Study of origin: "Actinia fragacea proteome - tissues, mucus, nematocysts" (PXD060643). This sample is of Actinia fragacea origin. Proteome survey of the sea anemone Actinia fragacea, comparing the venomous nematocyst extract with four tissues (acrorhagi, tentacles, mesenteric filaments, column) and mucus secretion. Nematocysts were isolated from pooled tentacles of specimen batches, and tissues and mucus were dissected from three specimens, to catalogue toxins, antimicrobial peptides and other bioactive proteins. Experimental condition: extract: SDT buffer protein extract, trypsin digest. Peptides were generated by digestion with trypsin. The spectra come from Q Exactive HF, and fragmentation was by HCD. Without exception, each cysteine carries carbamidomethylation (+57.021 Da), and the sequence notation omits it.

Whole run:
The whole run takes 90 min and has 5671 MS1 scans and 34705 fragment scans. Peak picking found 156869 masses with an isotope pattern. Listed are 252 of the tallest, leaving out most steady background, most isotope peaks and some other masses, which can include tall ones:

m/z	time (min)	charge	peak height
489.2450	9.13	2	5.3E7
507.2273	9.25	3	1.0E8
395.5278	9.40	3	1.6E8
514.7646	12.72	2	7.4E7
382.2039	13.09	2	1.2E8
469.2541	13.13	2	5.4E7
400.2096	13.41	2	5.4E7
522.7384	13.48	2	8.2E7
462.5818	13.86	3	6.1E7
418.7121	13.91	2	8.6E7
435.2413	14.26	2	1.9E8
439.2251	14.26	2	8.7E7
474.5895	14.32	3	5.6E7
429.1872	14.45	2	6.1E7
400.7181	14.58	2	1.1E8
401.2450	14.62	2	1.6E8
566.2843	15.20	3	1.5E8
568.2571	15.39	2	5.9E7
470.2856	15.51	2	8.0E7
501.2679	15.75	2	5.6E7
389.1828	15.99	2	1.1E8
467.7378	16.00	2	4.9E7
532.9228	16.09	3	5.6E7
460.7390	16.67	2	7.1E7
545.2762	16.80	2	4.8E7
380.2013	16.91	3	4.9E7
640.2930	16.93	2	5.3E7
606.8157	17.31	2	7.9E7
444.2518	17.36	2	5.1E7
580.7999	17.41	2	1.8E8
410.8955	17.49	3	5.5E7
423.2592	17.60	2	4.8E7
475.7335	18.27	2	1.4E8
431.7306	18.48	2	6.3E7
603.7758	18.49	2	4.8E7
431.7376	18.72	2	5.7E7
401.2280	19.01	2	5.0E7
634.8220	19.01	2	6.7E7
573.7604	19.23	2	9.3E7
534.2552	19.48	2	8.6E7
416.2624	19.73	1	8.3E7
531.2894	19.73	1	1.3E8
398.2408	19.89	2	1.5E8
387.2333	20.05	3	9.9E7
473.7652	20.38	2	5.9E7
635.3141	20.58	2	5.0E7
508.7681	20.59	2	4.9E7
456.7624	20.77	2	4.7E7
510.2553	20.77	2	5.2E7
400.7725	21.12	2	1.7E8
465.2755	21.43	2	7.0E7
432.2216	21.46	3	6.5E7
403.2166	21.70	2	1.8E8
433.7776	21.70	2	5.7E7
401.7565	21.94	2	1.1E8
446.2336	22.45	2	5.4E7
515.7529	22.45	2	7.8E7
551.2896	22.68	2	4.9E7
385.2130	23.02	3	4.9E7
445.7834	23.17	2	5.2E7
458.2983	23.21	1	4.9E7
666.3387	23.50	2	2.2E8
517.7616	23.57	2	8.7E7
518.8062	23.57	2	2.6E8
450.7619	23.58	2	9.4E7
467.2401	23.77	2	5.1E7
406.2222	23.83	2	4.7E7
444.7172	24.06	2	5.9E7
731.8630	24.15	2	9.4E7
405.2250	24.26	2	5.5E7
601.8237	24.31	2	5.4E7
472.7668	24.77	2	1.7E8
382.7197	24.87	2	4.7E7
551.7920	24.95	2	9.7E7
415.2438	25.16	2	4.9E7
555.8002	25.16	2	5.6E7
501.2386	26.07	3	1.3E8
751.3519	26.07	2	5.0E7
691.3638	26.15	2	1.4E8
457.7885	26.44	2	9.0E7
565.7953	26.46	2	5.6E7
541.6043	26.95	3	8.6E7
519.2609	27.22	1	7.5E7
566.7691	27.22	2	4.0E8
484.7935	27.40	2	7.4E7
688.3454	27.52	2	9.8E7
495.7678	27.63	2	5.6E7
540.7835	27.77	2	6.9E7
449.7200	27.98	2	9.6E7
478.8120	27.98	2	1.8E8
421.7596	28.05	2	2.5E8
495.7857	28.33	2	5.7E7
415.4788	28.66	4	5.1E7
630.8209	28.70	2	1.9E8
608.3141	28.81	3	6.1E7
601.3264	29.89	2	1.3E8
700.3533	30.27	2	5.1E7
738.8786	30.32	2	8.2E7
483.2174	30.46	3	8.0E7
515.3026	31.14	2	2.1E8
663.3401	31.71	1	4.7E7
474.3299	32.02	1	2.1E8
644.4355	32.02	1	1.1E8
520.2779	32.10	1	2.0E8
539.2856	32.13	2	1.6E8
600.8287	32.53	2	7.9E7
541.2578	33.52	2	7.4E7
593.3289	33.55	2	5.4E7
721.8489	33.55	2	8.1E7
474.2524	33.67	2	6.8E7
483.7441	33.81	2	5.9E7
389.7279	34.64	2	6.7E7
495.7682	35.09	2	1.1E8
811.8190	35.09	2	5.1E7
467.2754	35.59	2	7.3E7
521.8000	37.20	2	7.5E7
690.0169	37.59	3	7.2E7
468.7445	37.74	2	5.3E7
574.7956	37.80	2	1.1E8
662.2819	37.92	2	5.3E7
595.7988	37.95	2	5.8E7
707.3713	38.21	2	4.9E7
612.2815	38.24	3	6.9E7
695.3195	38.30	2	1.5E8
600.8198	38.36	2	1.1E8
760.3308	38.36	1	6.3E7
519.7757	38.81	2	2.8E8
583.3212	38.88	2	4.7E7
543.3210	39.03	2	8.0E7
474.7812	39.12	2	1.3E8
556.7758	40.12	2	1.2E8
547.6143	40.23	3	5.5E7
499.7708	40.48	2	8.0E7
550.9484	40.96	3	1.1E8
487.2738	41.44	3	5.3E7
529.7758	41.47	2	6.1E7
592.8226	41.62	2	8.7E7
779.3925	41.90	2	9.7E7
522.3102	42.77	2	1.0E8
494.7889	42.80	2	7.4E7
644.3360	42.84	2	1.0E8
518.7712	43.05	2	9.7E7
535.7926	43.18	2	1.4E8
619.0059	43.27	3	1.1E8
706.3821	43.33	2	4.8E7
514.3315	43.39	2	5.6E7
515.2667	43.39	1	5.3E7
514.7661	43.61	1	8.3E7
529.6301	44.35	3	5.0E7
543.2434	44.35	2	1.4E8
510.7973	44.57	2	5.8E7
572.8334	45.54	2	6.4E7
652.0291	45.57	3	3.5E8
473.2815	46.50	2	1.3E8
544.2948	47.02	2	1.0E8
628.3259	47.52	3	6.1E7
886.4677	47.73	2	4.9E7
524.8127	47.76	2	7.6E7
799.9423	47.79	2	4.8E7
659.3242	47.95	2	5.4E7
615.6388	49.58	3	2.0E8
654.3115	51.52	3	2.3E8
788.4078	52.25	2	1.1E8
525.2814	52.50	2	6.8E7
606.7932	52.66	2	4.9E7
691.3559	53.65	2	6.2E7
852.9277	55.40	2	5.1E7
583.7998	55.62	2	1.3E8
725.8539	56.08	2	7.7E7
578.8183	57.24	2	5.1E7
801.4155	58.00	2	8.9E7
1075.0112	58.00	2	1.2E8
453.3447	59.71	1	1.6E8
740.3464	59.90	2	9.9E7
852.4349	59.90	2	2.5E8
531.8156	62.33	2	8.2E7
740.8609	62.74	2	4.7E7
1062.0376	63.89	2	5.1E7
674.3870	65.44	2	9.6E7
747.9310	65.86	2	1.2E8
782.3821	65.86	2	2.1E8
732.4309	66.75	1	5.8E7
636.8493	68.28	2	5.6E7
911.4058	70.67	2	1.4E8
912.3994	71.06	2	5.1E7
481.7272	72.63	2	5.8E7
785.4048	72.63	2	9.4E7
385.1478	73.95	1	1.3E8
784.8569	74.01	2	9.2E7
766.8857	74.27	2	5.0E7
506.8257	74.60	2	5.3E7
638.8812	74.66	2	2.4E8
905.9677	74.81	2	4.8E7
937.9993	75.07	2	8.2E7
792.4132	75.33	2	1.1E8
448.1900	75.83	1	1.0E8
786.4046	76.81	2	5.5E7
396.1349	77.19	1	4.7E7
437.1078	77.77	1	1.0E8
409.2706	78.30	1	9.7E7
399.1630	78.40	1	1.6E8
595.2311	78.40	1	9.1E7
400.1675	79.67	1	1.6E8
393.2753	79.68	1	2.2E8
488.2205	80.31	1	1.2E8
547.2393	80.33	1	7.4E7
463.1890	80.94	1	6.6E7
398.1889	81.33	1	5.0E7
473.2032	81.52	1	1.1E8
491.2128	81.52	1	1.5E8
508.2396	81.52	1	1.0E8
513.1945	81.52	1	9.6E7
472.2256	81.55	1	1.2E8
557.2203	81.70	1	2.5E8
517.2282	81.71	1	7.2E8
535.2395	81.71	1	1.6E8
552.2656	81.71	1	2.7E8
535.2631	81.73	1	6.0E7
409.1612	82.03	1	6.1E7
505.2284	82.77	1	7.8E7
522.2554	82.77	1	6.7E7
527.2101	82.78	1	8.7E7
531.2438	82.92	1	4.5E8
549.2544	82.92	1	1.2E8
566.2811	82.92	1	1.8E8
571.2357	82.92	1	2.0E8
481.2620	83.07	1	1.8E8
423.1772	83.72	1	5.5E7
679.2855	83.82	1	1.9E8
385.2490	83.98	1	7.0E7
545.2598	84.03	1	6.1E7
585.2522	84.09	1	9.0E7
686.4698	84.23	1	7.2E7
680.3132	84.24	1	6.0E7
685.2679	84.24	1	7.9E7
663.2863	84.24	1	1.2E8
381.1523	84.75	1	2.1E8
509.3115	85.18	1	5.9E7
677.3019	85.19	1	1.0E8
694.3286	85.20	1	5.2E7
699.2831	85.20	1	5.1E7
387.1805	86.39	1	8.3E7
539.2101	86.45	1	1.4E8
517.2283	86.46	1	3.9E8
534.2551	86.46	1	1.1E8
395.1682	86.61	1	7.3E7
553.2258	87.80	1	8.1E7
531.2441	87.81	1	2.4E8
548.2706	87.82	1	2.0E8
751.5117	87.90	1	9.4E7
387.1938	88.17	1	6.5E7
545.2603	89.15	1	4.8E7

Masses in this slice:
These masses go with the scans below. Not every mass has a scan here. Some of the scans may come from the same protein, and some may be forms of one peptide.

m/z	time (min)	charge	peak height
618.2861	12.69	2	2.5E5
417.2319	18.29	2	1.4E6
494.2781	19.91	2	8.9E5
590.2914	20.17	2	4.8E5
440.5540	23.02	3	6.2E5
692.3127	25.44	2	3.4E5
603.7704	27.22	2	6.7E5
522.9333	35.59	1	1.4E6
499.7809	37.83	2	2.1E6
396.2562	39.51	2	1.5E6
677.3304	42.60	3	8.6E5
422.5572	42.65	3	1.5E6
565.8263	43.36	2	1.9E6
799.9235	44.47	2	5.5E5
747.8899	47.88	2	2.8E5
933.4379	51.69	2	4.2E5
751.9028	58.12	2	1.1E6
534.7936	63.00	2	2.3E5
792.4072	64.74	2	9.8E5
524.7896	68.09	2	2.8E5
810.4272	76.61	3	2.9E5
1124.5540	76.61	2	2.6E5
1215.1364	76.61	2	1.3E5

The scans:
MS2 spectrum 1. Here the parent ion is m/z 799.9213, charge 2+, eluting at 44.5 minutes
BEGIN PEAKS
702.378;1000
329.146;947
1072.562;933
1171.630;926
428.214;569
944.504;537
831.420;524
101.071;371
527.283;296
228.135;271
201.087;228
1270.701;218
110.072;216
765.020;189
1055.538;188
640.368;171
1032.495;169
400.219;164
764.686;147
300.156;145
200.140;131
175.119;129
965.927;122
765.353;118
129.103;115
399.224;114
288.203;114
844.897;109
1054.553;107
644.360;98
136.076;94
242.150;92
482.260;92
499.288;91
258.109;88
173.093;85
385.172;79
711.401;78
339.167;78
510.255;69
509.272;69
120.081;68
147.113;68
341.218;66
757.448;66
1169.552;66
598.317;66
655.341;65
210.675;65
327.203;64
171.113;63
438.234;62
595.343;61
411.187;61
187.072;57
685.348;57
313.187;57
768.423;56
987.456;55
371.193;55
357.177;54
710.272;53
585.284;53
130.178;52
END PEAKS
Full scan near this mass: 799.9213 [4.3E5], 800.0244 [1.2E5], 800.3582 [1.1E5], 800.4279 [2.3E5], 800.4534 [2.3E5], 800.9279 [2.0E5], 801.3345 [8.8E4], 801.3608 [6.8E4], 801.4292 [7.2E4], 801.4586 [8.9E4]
Annotation: 175.119 is y1+ +R | 288.203 is y2+ +L | 702.378 is y6+ | 831.420 is y7+ +E | 944.504 is y8+ +L | 1072.562 is y9+ +Q | 1171.630 is y10+ +V | 1270.701 is y11+ +V | 201.087 is b2+ +AE | 329.146 is b3+ +Q | 428.214 is b4+ +V | 527.283 is b5+ +V | 655.341 is b6+ +Q | 768.423 is b7+ +L | 400.219 is y3-NH3+ | 685.348 is y6-NH3+ | 1054.553 is y9-H2O+ | 1055.538 is y9-NH3+ | 411.187 is b4-NH3+ | 509.272 is b5-H2O+ | 510.255 is b5-NH3+ | 173.093 is a2+ | 499.288 is a5+ | 200.140 is QV-CO internal | 228.135 is QV internal | 242.150 is QL internal | 258.109 is EQ internal | 327.203 is QVV internal | 339.167 is EQV-H2O internal | 341.218 is VQL internal | 357.177 is EQV internal | 371.193 is QLE internal | 101.071 is imm Q
Candidate peptides:
1. AEQVVQLEPSTELR (very high)

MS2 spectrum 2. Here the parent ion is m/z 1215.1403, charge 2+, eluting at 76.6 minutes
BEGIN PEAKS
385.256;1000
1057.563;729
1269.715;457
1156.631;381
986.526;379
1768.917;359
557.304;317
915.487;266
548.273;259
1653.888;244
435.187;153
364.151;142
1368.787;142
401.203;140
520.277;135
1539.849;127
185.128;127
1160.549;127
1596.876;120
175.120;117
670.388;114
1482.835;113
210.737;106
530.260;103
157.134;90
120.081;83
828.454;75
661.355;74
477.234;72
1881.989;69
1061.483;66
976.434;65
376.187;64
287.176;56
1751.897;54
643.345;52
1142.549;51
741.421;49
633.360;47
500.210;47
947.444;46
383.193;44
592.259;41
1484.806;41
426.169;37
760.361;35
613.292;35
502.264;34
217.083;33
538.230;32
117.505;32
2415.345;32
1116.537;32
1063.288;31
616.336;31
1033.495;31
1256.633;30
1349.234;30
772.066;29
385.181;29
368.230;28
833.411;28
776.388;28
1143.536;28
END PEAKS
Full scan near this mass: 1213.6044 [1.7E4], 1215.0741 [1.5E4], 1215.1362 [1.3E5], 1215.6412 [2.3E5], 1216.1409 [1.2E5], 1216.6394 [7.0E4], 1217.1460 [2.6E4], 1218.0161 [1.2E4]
Annotation: 175.120 is y1+ +R | 385.256 is y3+ +PL | 557.304 is y5+ +GD | 670.388 is y6+ +I | 741.421 is y7+ +A | 828.454 is y8+ +S | 915.487 is y9+ +S | 986.526 is y10+ +A | 1057.563 is y11+ +A | 1156.631 is y12+ +V | 1269.715 is y13+ +L | 1368.787 is y14+ +V | 1482.835 is y15+ +N | 1539.849 is y16+ +G | 1596.876 is y17+ +G | 1653.888 is y18+ +G | 1768.917 is y19+ +D | 1881.989 is y20+ +I | 185.128 is b2+ +AI | 401.203 is b4+ +TD | 548.273 is b5+ +F | 661.355 is b6+ +I | 776.388 is b7+ +D | 833.411 is b8+ +G | 947.444 is b10+ +GG | 1061.483 is b11+ +N | 1160.549 is b12+ +V | 368.230 is y3-NH3+ | 1751.897 is y19-NH3+ | 383.193 is b4-H2O+ | 530.260 is b5-H2O+ | 643.345 is b6-H2O+ | 1142.549 is b12-H2O+ | 1143.536 is b12-NH3+ | 157.134 is a2+ | 520.277 is a5+ | 633.360 is a6+ | 1033.495 is a11+ | 217.083 is TD internal | 364.151 is TDF internal | 376.187 is DFI internal | 477.234 is ITDF internal | 120.081 is imm F
Candidate peptides:
1. AITDFIDGGGNVLVAASSAIGDPLR (very high)

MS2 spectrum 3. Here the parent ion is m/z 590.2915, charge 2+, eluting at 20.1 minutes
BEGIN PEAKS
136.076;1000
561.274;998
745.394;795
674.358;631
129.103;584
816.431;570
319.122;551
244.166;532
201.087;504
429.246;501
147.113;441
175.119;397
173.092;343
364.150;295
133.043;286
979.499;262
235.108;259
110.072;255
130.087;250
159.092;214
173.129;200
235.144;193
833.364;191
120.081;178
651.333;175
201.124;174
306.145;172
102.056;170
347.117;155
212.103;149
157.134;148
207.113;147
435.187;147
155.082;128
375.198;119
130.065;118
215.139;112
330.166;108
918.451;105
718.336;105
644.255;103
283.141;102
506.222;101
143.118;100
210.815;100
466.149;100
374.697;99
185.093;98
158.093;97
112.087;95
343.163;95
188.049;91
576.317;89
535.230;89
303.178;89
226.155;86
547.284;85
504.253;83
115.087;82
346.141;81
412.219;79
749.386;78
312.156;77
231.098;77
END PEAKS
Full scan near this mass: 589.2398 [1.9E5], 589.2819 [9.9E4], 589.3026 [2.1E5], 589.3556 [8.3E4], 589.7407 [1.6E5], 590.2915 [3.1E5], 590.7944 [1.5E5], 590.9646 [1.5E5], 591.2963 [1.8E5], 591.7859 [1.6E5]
Annotation: 175.119 is y1+ +R | 303.178 is y3+ +GA | 504.253 is y5+ +NS | 561.274 is y6+ +G | 674.358 is y7+ +I | 745.394 is y8+ +A | 816.431 is y9+ +A | 979.499 is y10+ +Y | 201.087 is b2+ +AE | 364.150 is b3+ +Y | 435.187 is b4+ +A | 506.222 is b5+ +A | 158.093 is y1-NH3+ | 346.141 is b3-H2O+ | 173.092 is a2+ | 207.113 is YA-CO internal | 235.108 is YA internal | 306.145 is YAA internal | 102.056 is imm E | 112.087 is imm R-NH3 | 136.076 is imm Y
Candidate peptides:
1. AEYAAIGNSGAR (very high)

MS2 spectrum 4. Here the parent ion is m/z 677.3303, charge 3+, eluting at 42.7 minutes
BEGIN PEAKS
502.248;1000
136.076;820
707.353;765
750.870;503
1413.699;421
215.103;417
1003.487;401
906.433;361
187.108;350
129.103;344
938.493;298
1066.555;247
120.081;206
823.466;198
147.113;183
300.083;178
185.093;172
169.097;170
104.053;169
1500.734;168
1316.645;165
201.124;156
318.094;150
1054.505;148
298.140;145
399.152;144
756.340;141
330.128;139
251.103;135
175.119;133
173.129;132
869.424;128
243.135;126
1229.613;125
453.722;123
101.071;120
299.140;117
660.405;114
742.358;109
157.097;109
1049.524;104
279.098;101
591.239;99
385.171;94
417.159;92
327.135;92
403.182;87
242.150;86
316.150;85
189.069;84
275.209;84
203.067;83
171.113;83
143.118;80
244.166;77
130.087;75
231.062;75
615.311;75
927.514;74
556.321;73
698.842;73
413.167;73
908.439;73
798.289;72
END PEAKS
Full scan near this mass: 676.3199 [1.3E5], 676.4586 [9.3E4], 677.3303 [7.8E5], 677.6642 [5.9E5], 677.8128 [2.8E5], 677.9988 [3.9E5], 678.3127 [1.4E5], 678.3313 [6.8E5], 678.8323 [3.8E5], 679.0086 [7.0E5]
Annotation: 147.113 is y1+ +K | 275.209 is y2+ +K | 660.405 is y6+ | 823.466 is y7+ +Y | 938.493 is y8+ +D | 1066.555 is y9+ +Q | 1229.613 is y10+ +Y | 615.311 is y10++ | 1316.645 is y11+ +S | 1413.699 is y12+ +P | 707.353 is y12++ | 1500.734 is y13+ +S | 750.870 is y13++ | 908.439 is y16++ +DSI | 215.103 is b2+ +VD | 330.128 is b3+ +D | 417.159 is b4+ +S | 129.103 is y1-H2O+ | 130.087 is y1-NH3+ | 1049.524 is y9-NH3+ | 698.842 is y12-NH3++ | 742.358 is y13-NH3++ | 399.152 is b4-H2O+ | 187.108 is a2+ | 157.097 is SP-CO internal | 173.129 is SI-CO internal | 185.093 is SP internal | 201.124 is SI internal | 203.067 is DS internal | 231.062 is DD internal | 251.103 is SY internal | 279.098 is DY internal | 298.140 is DSI-H2O internal | 300.083 is DDS-H2O internal | 316.150 is DSI internal | 318.094 is DDS internal | 403.182 is DSIS internal | 591.239 is PSYQD internal | 101.071 is imm Q | 136.076 is imm Y
Candidate peptides:
1. VDDSISPSYQDYANSLKK (very high)

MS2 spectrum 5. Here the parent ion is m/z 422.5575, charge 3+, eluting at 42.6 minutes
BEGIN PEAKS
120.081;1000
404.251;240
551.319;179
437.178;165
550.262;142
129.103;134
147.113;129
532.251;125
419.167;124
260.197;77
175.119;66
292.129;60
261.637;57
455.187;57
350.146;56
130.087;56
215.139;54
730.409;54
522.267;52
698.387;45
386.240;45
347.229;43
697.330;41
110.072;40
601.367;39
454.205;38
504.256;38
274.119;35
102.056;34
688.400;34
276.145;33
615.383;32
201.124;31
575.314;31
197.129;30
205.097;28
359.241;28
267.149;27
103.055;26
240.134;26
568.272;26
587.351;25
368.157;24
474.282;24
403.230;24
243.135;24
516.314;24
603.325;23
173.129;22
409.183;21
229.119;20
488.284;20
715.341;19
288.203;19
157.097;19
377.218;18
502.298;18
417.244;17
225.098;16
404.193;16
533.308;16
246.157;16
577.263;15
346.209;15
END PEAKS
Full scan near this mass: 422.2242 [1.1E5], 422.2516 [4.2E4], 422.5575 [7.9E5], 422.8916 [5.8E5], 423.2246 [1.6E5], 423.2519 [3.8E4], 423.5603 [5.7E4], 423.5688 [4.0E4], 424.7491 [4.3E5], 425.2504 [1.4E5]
Annotation: 147.113 is y1+ +K | 260.197 is y2+ +L | 347.229 is y3+ +S | 404.251 is y4+ +G | 551.319 is y5+ +F | 698.387 is y6+ +F | 368.157 is b3+ +ETH | 455.187 is b4+ +S | 568.272 is b5+ +I | 715.341 is b6+ +F | 129.103 is y1-H2O+ | 130.087 is y1-NH3+ | 386.240 is y4-H2O+ | 533.308 is y5-H2O+ | 350.146 is b3-H2O+ | 437.178 is b4-H2O+ | 550.262 is b5-H2O+ | 697.330 is b6-H2O+ | 102.056 is a1+ | 173.129 is SI-CO internal | 201.124 is SI internal | 205.097 is FG internal | 225.098 is HS internal | 274.119 is FGS-H2O internal | 292.129 is FGS internal | 110.072 is imm H | 120.081 is imm F
Candidate peptides:
1. ETHSIFFGSLK (very high)

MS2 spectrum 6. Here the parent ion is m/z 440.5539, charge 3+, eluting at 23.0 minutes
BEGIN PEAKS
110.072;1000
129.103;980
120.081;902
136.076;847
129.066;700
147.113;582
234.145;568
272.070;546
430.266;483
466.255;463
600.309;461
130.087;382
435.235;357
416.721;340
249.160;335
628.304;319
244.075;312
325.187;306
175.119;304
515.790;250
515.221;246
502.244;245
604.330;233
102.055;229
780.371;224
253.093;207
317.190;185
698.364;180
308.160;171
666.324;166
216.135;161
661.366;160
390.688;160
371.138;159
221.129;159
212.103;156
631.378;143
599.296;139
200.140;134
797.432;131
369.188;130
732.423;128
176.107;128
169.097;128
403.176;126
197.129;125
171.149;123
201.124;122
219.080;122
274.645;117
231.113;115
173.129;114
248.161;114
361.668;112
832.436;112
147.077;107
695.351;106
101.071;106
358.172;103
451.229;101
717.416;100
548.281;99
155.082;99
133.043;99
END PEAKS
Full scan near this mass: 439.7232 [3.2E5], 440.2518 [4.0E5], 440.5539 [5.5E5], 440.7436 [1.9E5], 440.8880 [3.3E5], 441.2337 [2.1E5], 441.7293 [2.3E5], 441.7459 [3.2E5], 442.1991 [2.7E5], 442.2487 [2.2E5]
Annotation: 147.113 is y1+ +K | 234.145 is y2+ +S | 430.266 is y4+ +PV | 832.436 is y7+ +MRD | 416.721 is y7++ | 466.255 is y8++ +V | 515.790 is y9++ +V | 129.103 is y1-H2O+ | 130.087 is y1-NH3+ | 216.135 is y2-H2O+ | 272.070 is b2-H2O+ | 371.138 is b3-H2O+ | 102.055 is a1+ | 369.188 is RDP internal | 403.176 is MRD internal | 502.244 is VMRD internal | 133.043 is imm C(cam)
Candidate peptides:
1. ECVVMRDPVSK (very high)

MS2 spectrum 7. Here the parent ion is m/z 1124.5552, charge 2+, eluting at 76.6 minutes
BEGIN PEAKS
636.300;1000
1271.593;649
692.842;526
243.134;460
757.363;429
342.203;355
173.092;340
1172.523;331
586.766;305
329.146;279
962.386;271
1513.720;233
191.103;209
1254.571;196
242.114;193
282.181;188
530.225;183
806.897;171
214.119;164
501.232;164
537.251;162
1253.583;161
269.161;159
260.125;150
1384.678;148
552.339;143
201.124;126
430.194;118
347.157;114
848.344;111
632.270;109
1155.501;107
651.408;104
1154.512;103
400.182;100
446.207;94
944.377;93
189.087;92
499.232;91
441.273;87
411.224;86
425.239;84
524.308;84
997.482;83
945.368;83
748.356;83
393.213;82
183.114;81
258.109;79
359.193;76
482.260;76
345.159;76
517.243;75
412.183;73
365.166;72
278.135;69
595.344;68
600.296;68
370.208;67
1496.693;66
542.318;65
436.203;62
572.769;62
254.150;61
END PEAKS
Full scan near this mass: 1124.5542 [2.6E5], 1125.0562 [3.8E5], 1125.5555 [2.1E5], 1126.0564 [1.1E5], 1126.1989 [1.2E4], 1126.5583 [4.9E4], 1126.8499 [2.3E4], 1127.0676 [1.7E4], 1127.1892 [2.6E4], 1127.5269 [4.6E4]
Annotation: 191.103 is y2+ +TA | 278.135 is y3+ +S | 365.166 is y4+ +S | 436.203 is y5+ +A | 537.251 is y6+ +T | 214.119 is b3+ +GVG | 345.159 is b4+ +M | 446.207 is b5+ +T | 517.243 is b6+ +A | 632.270 is b7+ +D | 848.344 is b9+ +TD | 962.386 is b10+ +N | 1172.523 is b12+ +PL | 1271.593 is b13+ +V | 1384.678 is b14+ +L | 1513.720 is b15+ +E | 173.092 is y2-H2O+ | 260.125 is y3-H2O+ | 347.157 is y4-H2O+ | 499.232 is b6-H2O+ | 944.377 is b10-H2O+ | 945.368 is b10-NH3+ | 1154.512 is b12-H2O+ | 1155.501 is b12-NH3+ | 1253.583 is b13-H2O+ | 1254.571 is b13-NH3+ | 1496.693 is b15-NH3+ | 183.114 is VT-H2O internal | 189.087 is ST internal | 201.124 is VT internal | 243.134 is LE internal | 342.203 is VLE internal | 359.193 is VTAS internal | 441.273 is VLEV internal | 552.339 is PLVLE internal | 651.408 is PLVLEV internal
Candidate peptides:
1. GVGMTADTDNPLVLEVVTASSTA (very high)

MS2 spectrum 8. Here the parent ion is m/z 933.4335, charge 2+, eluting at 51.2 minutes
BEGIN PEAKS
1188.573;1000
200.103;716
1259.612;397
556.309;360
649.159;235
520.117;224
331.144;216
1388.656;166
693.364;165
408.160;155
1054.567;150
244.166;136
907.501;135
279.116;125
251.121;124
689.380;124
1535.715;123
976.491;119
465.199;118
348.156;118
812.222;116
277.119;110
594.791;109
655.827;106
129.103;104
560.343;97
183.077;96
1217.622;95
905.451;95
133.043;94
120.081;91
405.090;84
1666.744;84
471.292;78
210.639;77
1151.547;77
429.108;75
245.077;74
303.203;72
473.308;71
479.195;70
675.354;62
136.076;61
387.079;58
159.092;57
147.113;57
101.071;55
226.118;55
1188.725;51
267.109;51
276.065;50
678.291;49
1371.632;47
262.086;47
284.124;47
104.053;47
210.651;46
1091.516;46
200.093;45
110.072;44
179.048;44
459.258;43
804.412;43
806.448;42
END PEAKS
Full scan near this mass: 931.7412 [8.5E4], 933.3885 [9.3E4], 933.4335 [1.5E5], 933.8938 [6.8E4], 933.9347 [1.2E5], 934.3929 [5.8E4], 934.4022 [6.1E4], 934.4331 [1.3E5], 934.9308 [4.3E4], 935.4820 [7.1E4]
Annotation: 147.113 is y1+ +K | 303.203 is y3+ +GV | 473.308 is y5+ +GL | 560.343 is y6+ +S | 689.380 is y7+ +E | 804.412 is y8+ +D | 905.451 is y9+ +T | 976.491 is y10+ +A | 1091.516 is y11+ +D | 1188.573 is y12+ +P | 594.791 is y12++ | 1259.612 is y13+ +A | 1388.656 is y14+ +E | 1535.715 is y15+ +F | 1666.744 is y16+ +M | 200.103 is b2+ +AQ | 331.144 is b3+ +M | 678.291 is b6+ +FEA | 129.103 is y1-H2O+ | 1371.632 is y14-NH3+ | 183.077 is b2-NH3+ | 245.077 is DE internal | 251.121 is MF-CO internal | 277.119 is FE internal | 279.116 is MF internal | 284.124 is APD internal | 348.156 is FEA internal | 408.160 is MFE internal | 479.195 is MFEA internal | 101.071 is imm Q | 104.053 is imm M | 120.081 is imm F
Candidate peptides:
1. AQMFEAPDATDESGLGVK (very high)

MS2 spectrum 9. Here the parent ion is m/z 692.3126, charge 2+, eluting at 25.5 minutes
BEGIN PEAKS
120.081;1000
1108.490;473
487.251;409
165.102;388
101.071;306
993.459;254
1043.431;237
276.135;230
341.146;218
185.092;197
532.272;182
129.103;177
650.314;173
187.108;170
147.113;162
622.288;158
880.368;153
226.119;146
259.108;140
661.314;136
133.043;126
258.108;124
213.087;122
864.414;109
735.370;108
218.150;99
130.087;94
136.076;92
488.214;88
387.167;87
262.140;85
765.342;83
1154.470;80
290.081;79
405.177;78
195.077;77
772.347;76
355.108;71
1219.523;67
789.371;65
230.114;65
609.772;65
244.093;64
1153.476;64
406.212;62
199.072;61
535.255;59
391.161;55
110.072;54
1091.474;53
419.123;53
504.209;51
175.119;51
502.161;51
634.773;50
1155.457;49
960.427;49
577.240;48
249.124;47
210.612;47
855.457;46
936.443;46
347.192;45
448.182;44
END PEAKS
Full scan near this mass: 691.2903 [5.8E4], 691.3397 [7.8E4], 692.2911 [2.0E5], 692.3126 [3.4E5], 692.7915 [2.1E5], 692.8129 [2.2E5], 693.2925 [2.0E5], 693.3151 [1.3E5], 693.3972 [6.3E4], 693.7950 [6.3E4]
Annotation: 147.113 is y1+ +K | 218.150 is y2+ +A | 347.192 is y3+ +E | 532.272 is y5+ +GQ | 661.314 is y6+ +E | 789.371 is y7+ +Q | 936.443 is y8+ +F | 993.459 is y9+ +G | 1108.490 is y10+ +N[Deamidated] | 276.135 is b2+ +FQ | 391.161 is b3+ +N[Deamidated] | 448.182 is b4+ +G | 129.103 is y1-H2O+ | 130.087 is y1-NH3+ | 772.347 is y7-NH3+ | 609.772 is y11-H2O++ | 259.108 is b2-NH3+ | 577.240 is b5-H2O+ | 387.167 is FQE-H2O internal | 405.177 is FQE internal | 101.071 is imm Q | 120.081 is imm F
Candidate peptides:
1. FQN[Deamidated]GFQEGQEAK (very high)

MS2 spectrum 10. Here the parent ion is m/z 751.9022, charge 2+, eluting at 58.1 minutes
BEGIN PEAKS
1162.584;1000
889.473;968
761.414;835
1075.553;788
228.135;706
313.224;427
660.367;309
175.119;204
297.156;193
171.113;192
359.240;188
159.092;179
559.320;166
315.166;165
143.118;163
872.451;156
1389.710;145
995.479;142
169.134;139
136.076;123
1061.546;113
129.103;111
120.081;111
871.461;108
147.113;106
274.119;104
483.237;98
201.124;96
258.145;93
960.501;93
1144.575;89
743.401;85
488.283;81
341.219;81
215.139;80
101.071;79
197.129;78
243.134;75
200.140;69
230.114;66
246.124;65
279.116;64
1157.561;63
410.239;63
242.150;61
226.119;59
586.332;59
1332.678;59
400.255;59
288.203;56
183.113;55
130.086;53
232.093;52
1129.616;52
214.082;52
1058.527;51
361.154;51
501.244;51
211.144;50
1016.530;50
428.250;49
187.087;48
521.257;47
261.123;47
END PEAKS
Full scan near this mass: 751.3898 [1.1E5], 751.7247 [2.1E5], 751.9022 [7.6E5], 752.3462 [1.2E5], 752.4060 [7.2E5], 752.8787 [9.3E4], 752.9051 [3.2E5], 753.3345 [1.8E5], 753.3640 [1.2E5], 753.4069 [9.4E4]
Annotation: 175.119 is y1+ +R | 288.203 is y2+ +L | 359.240 is y3+ +A | 488.283 is y4+ +E | 559.320 is y5+ +A | 660.367 is y6+ +T | 761.414 is y7+ +T | 889.473 is y8+ +Q | 1075.553 is y9+ +W | 1162.584 is y10+ +S | 1389.710 is y13+ +GGL | 171.113 is b2+ +IG | 228.135 is b3+ +G | 341.219 is b4+ +L | 428.250 is b5+ +S | 871.461 is y8-H2O+ | 872.451 is y8-NH3+ | 1058.527 is y9-NH3+ | 410.239 is b5-H2O+ | 143.118 is a2+ | 200.140 is a3+ | 313.224 is a4+ | 400.255 is a5+ | 183.113 is LS-H2O internal | 201.124 is LS internal | 230.114 is QT internal | 246.124 is SW-CO internal | 258.145 is GLS internal | 274.119 is SW internal | 315.166 is GGLS internal | 101.071 is imm Q | 159.092 is imm W
Candidate peptides:
1. IGGLSWQTTAEALR (very high)

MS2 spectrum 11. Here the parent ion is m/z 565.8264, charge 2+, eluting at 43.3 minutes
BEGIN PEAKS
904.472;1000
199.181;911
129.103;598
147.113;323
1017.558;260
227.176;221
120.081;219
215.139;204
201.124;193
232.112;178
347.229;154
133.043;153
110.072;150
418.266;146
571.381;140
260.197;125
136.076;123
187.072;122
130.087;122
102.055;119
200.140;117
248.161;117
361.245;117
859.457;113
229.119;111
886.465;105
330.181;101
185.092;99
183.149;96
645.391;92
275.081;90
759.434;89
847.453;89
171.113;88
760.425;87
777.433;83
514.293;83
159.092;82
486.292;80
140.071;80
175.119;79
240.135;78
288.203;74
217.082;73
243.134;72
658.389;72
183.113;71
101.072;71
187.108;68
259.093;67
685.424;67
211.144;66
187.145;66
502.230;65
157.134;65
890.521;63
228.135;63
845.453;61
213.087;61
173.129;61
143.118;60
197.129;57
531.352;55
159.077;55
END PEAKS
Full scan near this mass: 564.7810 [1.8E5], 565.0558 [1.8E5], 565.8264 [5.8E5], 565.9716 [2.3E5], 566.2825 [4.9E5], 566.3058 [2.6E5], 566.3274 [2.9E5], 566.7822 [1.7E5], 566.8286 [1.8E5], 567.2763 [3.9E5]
Annotation: 147.113 is y1+ +K | 260.197 is y2+ +L | 347.229 is y3+ +S | 418.266 is y4+ +A | 531.352 is y5+ +L | 645.391 is y6+ +N | 760.425 is y7+ +D | 847.453 is y8+ +S | 904.472 is y9+ +G | 1017.558 is y10+ +L | 227.176 is b2+ +IL | 129.103 is y1-H2O+ | 130.087 is y1-NH3+ | 886.465 is y9-H2O+ | 199.181 is a2+ | 143.118 is LG-CO internal | 159.077 is AS internal | 171.113 is LG internal | 173.129 is SL-CO internal | 183.113 is SL-H2O internal | 200.140 is NL-CO internal | 201.124 is SL internal | 228.135 is NL internal
Candidate peptides:
1. ILGSDNLASLK (very high)

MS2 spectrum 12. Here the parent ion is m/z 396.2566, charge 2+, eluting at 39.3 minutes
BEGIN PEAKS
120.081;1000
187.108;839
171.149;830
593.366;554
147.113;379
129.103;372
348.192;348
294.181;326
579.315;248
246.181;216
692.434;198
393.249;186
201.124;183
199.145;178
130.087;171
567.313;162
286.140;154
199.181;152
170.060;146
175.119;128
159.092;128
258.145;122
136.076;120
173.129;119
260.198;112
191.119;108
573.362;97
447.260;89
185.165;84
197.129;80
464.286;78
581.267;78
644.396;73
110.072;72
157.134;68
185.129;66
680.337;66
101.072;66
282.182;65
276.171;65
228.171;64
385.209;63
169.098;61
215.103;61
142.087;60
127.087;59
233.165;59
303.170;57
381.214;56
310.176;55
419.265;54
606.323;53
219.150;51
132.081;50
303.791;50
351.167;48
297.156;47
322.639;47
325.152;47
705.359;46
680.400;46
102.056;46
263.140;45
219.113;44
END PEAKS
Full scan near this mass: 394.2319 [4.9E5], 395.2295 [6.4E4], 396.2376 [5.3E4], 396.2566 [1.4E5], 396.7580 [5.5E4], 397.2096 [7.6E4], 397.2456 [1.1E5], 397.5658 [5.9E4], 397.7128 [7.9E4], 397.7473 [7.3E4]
Annotation: 147.113 is y1+ +K | 246.181 is y2+ +V | 393.249 is y3+ +F | 593.366 is y5+ +SL | 692.434 is y6+ +V | 199.145 is b2+ +VV | 129.103 is y1-H2O+ | 130.087 is y1-NH3+ | 228.171 is y2-H2O+ | 171.149 is a2+ | 348.192 is SLF internal | 447.260 is VSLF internal | 120.081 is imm F
Candidate peptides:
1. VVSLFVK (high)

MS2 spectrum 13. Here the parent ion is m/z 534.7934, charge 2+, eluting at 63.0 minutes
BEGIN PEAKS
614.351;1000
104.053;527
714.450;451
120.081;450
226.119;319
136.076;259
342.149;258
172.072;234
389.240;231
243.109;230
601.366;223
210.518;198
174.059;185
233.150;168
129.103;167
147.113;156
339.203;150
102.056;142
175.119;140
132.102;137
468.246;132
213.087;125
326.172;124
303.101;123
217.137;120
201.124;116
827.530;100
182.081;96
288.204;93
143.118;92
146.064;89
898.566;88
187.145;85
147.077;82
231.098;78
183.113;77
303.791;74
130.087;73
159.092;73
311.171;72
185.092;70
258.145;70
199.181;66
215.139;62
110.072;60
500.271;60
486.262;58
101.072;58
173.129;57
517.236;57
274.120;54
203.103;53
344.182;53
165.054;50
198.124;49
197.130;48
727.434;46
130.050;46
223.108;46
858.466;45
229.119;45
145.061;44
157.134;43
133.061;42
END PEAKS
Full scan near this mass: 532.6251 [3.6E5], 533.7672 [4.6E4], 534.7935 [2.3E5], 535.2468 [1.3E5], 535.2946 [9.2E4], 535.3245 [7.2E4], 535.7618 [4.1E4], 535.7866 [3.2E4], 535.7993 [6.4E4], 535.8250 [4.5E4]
Annotation: 147.113 is y1+ +K | 389.240 is y3+ +IE | 614.351 is y5+ +PQ | 727.434 is y6+ +L | 342.149 is b3+ +[Gln->pyro-Glu]-QVM | 129.103 is y1-H2O+ | 130.087 is y1-NH3+ | 258.145 is y2-H2O+ | 500.271 is y4-NH3+ | 183.113 is a2+ | 339.203 is LPQ internal | 468.246 is PQIE internal | 101.072 is imm Q | 102.056 is imm E | 104.053 is imm M
Candidate peptides:
1. [Gln->pyro-Glu]-QVMLPQIEK (very high)
Likely co-fragmented peptide: GNAIIAELLR [z=2] - 172.072 is b2+ | 175.119 is y1+ | 243.109 is b3+ | 288.204 is y2+ | 601.366 is y5+ | 714.450 is y6+ | 827.530 is y7+ | 898.566 is y8+

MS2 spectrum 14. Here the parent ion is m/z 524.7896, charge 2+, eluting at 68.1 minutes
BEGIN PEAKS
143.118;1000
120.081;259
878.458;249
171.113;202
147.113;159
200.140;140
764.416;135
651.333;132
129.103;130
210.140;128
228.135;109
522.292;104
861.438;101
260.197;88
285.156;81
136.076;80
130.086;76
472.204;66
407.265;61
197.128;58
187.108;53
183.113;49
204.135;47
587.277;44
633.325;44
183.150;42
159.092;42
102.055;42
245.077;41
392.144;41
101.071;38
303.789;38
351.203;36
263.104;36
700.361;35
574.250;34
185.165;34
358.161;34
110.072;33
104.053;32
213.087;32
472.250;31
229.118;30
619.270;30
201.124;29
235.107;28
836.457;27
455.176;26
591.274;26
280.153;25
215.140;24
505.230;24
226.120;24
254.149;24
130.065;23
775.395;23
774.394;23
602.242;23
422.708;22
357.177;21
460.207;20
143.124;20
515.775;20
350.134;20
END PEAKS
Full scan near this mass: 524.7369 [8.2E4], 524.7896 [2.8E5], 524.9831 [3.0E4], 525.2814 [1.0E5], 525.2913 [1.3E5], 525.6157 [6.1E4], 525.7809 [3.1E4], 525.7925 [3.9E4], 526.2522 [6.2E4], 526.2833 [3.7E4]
Annotation: 147.113 is y1+ +K | 260.197 is y2+ +L | 407.265 is y3+ +F | 522.292 is y4+ +D | 651.333 is y5+ +E | 764.416 is y6+ +L | 878.458 is y7+ +N | 171.113 is b2+ +GI | 285.156 is b3+ +N | 129.103 is y1-H2O+ | 130.086 is y1-NH3+ | 633.325 is y5-H2O+ | 861.438 is y7-NH3+ | 143.118 is a2+ | 200.140 is IN-CO internal | 228.135 is IN internal | 235.107 is DF-CO internal | 245.077 is ED internal | 263.104 is DF internal | 357.177 is NLE internal | 358.161 is LED internal | 392.144 is EDF internal | 472.204 is NLED internal | 505.230 is LEDF internal | 102.055 is imm E | 120.081 is imm F
Candidate peptides:
1. GINLEDFLK (very high)

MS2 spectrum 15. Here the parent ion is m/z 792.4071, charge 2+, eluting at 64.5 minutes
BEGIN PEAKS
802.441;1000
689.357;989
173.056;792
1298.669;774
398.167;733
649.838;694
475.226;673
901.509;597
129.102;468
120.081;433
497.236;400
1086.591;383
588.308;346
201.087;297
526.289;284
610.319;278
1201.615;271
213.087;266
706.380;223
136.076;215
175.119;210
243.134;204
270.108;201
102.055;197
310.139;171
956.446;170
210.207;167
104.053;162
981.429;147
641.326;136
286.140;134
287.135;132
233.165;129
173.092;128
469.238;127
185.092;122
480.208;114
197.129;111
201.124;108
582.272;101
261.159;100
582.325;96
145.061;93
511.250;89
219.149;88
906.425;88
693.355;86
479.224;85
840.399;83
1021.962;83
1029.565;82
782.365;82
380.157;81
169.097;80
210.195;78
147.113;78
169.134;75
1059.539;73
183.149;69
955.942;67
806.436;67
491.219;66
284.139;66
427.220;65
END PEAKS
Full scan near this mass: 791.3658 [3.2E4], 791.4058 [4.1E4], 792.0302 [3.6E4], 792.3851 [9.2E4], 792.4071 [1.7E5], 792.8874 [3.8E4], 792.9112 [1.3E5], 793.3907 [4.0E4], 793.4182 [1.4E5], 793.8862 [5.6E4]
Annotation: none made
Candidate peptides: none found

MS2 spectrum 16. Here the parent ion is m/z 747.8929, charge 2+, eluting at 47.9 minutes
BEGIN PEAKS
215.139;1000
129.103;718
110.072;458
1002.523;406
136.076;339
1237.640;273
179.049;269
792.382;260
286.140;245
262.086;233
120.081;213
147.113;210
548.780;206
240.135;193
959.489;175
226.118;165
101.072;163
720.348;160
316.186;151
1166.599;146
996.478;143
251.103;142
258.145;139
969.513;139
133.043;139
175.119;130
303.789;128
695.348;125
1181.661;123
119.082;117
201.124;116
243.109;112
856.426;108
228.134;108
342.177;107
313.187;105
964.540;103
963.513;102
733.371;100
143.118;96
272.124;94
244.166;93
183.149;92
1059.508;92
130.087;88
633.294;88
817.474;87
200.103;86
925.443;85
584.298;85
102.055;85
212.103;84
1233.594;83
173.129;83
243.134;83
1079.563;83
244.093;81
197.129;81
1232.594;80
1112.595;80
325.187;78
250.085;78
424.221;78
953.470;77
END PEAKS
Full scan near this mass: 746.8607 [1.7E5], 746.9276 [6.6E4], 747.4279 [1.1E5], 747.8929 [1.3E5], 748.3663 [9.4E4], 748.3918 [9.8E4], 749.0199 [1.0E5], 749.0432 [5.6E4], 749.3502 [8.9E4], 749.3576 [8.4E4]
Annotation: 175.119 is y1+ +R | 817.474 is y7+ | 964.540 is y8+ +F | 1079.563 is y9+ +D | 1166.599 is y10+ +S | 1237.640 is y11+ +A | 258.145 is b2+ +EK | 240.135 is b2-H2O+ | 102.055 is a1+ | 120.081 is imm F
Candidate peptides:
1. EKASDFTELIVSR (high)

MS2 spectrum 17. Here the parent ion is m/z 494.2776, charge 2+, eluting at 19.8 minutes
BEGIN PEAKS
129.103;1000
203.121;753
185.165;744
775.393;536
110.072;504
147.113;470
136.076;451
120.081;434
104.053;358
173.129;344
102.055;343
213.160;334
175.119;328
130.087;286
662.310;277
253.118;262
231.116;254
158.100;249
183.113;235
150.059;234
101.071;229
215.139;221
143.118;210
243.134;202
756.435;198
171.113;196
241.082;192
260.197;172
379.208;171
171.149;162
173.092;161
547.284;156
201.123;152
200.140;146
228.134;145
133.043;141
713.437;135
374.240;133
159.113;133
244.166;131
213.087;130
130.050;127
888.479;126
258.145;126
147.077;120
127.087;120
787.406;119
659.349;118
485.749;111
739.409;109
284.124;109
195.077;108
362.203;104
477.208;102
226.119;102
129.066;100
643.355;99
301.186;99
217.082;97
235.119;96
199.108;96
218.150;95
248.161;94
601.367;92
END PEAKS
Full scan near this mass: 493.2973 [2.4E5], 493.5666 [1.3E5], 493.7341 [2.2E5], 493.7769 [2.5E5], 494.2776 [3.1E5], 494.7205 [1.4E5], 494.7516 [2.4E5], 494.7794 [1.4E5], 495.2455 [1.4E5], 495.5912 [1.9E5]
Annotation: 147.113 is y1+ +K | 248.161 is y2+ +T | 362.203 is y3+ +N | 547.284 is y5+ +NA | 662.310 is y6+ +D | 775.393 is y7+ +L | 888.479 is y8+ +L | 213.160 is b2+ +VL | 129.103 is y1-H2O+ | 130.087 is y1-NH3+ | 185.165 is a2+
Candidate peptides:
1. VLLDNANTK (very high)

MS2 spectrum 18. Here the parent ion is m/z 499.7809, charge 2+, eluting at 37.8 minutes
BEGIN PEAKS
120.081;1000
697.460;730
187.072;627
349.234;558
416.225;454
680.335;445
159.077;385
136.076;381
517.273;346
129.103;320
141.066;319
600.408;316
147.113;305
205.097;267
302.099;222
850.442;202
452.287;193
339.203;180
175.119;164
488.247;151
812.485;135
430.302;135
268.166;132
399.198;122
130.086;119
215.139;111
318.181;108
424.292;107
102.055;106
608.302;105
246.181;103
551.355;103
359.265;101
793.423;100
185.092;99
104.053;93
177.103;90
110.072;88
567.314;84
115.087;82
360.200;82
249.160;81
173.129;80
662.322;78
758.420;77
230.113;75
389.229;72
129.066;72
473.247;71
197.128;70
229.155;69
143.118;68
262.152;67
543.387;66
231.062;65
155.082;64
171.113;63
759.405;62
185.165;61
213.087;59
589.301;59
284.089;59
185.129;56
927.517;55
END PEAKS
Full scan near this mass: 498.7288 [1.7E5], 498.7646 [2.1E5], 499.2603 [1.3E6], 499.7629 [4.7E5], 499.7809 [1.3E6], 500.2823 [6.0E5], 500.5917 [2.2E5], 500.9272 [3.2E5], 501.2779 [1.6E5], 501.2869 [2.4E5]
Annotation: 147.113 is y1+ +K | 246.181 is y2+ +V | 359.265 is y3+ +L | 430.302 is y4+ +A | 543.387 is y5+ +L | 600.408 is y6+ +G | 697.460 is y7+ +P | 349.234 is y7++ | 812.485 is y8+ +D | 927.517 is y9+ +D | 187.072 is b2+ +AD | 302.099 is b3+ +D | 129.103 is y1-H2O+ | 130.086 is y1-NH3+ | 229.155 is y2-NH3+ | 284.089 is b3-H2O+ | 159.077 is a2+ | 268.166 is PGL internal | 339.203 is PGLA internal | 452.287 is PGLAL internal | 551.355 is PGLALV internal
Candidate peptides:
1. ADDPGLALVK (very high)

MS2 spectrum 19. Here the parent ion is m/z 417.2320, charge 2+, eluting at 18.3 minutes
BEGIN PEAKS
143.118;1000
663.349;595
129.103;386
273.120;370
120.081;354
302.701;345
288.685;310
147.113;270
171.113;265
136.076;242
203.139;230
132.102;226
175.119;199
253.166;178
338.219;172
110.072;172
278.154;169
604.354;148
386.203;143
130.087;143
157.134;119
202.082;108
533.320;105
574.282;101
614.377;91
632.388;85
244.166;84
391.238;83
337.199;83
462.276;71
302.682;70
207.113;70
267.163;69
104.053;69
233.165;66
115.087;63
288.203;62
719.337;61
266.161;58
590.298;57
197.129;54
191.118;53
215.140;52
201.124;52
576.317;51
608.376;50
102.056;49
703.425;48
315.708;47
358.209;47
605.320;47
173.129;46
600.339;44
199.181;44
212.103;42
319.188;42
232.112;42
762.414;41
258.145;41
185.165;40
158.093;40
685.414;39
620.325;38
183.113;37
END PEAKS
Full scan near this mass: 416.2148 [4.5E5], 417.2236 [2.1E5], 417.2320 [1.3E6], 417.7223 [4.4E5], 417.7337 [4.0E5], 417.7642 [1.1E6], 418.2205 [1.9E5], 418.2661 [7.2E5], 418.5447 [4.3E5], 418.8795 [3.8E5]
Annotation: 147.113 is y1+ +K | 278.154 is y2+ +M | 391.238 is y3+ +L | 462.276 is y4+ +A | 576.317 is y5+ +N | 663.349 is y6+ +S | 762.414 is y7+ +V | 171.113 is b2+ +AV | 258.145 is b3+ +S | 129.103 is y1-H2O+ | 130.087 is y1-NH3+ | 143.118 is a2+ | 273.120 is SNA internal | 386.203 is SNAL internal | 104.053 is imm M
Candidate peptides:
1. AVSNALMK (very high)

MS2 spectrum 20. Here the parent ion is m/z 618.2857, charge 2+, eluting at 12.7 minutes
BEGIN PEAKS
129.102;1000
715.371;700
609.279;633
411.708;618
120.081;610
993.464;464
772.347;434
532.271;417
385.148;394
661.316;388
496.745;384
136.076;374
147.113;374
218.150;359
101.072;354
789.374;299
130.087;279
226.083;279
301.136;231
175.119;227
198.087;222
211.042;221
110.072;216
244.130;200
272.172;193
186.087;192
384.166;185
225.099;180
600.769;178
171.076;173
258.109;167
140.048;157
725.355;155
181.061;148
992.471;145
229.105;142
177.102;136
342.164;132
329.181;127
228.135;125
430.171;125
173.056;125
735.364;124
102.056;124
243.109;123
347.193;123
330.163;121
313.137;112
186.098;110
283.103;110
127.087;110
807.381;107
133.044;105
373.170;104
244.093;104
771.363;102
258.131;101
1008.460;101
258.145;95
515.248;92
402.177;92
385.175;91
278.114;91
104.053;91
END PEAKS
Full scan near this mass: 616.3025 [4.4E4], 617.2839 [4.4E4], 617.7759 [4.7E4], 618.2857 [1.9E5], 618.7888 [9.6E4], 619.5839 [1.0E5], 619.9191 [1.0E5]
Relative to scan 9, the neutral mass is about 148.05 Da lighter. The peaks in common include that scan's y1+, y2+, y3+, y5+, y6+, y7+ and y9+. Moved by the same mass: that scan's b3+ to 243.109 (b2+ here).
Annotation: 147.113 is y1+ +K | 218.150 is y2+ +A | 347.193 is y3+ +E | 532.271 is y5+ +GQ | 661.316 is y6+ +E | 789.374 is y7+ +Q | 993.464 is y9+ +GF | 243.109 is b2+ +QN | 129.102 is y1-H2O+ | 130.087 is y1-NH3+ | 329.181 is y3-H2O+ | 330.163 is y3-NH3+ | 515.248 is y5-NH3+ | 771.363 is y7-H2O+ | 772.347 is y7-NH3+ | 225.099 is b2-H2O+ | 226.083 is b2-NH3+ | 283.103 is b3-NH3+ | 430.171 is b4-NH3+ | 101.072 is a1+ | 609.279 is parent-H2O++ | 186.087 is GQ internal | 258.109 is QE internal | 102.056 is imm E | 120.081 is imm F
Candidate peptides:
1. QNGFQEGQEAK (very high)

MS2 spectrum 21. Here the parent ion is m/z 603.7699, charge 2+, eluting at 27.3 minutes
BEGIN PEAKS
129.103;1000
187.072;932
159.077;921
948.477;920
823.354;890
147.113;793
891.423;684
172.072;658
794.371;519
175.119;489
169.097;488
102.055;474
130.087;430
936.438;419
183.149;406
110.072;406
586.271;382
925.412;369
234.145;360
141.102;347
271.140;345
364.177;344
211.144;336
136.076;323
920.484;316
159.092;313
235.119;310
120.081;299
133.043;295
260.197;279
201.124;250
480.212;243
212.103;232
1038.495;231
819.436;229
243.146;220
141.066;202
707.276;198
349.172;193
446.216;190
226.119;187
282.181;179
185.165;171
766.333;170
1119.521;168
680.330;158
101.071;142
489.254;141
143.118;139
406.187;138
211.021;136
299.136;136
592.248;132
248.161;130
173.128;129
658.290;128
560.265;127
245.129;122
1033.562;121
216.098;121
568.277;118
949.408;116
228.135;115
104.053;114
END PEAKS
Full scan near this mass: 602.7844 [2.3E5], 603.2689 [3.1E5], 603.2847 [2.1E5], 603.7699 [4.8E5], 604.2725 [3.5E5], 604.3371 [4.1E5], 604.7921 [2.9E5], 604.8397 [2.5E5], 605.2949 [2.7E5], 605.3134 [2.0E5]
Annotation: 147.113 is y1+ +K | 234.145 is y2+ +S | 349.172 is y3+ +D | 480.212 is y4+ +M | 680.330 is y6+ +SL | 794.371 is y7+ +N | 891.423 is y8+ +P | 446.216 is y8++ | 187.072 is b2+ +DA | 129.103 is y1-H2O+ | 130.087 is y1-NH3+ | 159.077 is a2+ | 299.136 is PNS internal | 658.290 is PNSLMD internal | 102.055 is imm E | 104.053 is imm M
Candidate peptides:
1. DAEPNSLMDSK (very high)

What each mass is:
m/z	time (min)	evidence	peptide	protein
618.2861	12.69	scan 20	QNGFQEGQEAK	Ribosomal protein L37 (A0A6P8I926)
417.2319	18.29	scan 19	AVSNALMK	N-terminal EF-hand calcium-binding protein 1-like (A0A6P8I704)
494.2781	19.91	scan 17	VLLDNANTK	Dolichyl-diphosphooligosaccharide--protein glycosyltransferase 48 kDa subunit (A0A6P8HLG9)
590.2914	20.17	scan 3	AEYAAIGNSGAR	RNA-binding protein Musashi homolog 2-like (A0A6P8JAN2)
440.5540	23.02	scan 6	ECVVMRDPVSK	RNA-binding protein Musashi homolog 2-like (A0A6P8JAN2)
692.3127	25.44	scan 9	FQN[Deamidated]GFQEGQEAK	Ribosomal protein L37 (A0A6P8I926)
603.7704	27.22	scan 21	DAEPNSLMDSK	Vesicle-associated membrane protein-associated protein B-like (A0A6P8HL52)
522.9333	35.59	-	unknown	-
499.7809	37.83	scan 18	ADDPGLALVK	Dolichyl-diphosphooligosaccharide--protein glycosyltransferase 48 kDa subunit (A0A6P8HLG9)
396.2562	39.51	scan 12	VVSLFVK	Hypoxanthine phosphoribosyltransferase (A0A6P8IJT1)
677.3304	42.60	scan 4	VDDSISPSYQDYANSLKK	Uncharacterized protein LOC116295159 (A0A6P8HTM5)
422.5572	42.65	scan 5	ETHSIFFGSLK	Dolichyl-diphosphooligosaccharide--protein glycosyltransferase 48 kDa subunit (A0A6P8HLG9)
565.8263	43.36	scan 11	ILGSDNLASLK	Hypoxanthine phosphoribosyltransferase (A0A6P8IJT1)
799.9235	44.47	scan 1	AEQVVQLEPSTELR	Vesicle-associated membrane protein-associated protein B-like (A0A6P8HL52)
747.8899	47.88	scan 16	EKASDFTELIVSR	Reticulon-like protein (A0A6P8HLT4)
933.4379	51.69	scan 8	AQMFEAPDATDESGLGVK	Vacuolar protein-sorting-associated protein 25 (A0A6P8HZS5)
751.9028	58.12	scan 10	IGGLSWQTTAEALR	RNA-binding protein Musashi homolog 2-like (A0A6P8JAN2)
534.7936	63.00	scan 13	[Gln->pyro-Glu]-QVMLPQIEK	Uncharacterized protein LOC116295159 (A0A6P8HTM5)
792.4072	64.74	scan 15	unknown	-
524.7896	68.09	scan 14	GINLEDFLK	Protein polybromo-1-like (A0A6P8IAX4)
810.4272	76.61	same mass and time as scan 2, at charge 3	AITDFIDGGGNVLVAASSAIGDPLR	Dolichyl-diphosphooligosaccharide--protein glycosyltransferase 48 kDa subunit (A0A6P8HLG9)
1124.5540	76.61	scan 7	GVGMTADTDNPLVLEVVTASSTA	Dolichyl-diphosphooligosaccharide--protein glycosyltransferase 48 kDa subunit (A0A6P8HLG9)
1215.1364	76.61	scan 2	AITDFIDGGGNVLVAASSAIGDPLR	Dolichyl-diphosphooligosaccharide--protein glycosyltransferase 48 kDa subunit (A0A6P8HLG9)

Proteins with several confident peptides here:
- Scans 1 and 21: 2 peptides of Vesicle-associated membrane protein-associated protein B-like (LOC116292475, A0A6P8HL52, Actinia tenebrosa). These scans cover residues 4-17 and 108-118 of its 276 residues.
- Scans 2, 5, 7, 17 and 18: 5 peptides of Dolichyl-diphosphooligosaccharide--protein glycosyltransferase 48 kDa subunit (LOC116293889, A0A6P8HLG9, Actinia tenebrosa). These scans cover residues 32-51, 62-71, 98-122 and 182-204 of its 442 residues.
- Scans 3, 6 and 10: 3 peptides of RNA-binding protein Musashi homolog 2-like (LOC116307714, A0A6P8JAN2, Actinia tenebrosa). These scans cover residues 22-35, 46-56 and 286-297 of its 393 residues.
- Scans 4 and 13: 2 peptides of Uncharacterized protein LOC116295159 (LOC116295159, A0A6P8HTM5, Actinia tenebrosa). These scans cover residues 253-270 and 376-384 of its 445 residues.
- Scans 9 and 20: 2 peptides of Ribosomal protein L37 (LOC116297128, A0A6P8I926, Actinia tenebrosa). These scans cover residues 74-85 of its 101 residues.
- Scans 11 and 12: 2 peptides of Hypoxanthine phosphoribosyltransferase (LOC116301733, A0A6P8IJT1, Actinia tenebrosa). These scans cover residues 116-126 and 160-166 of its 220 residues.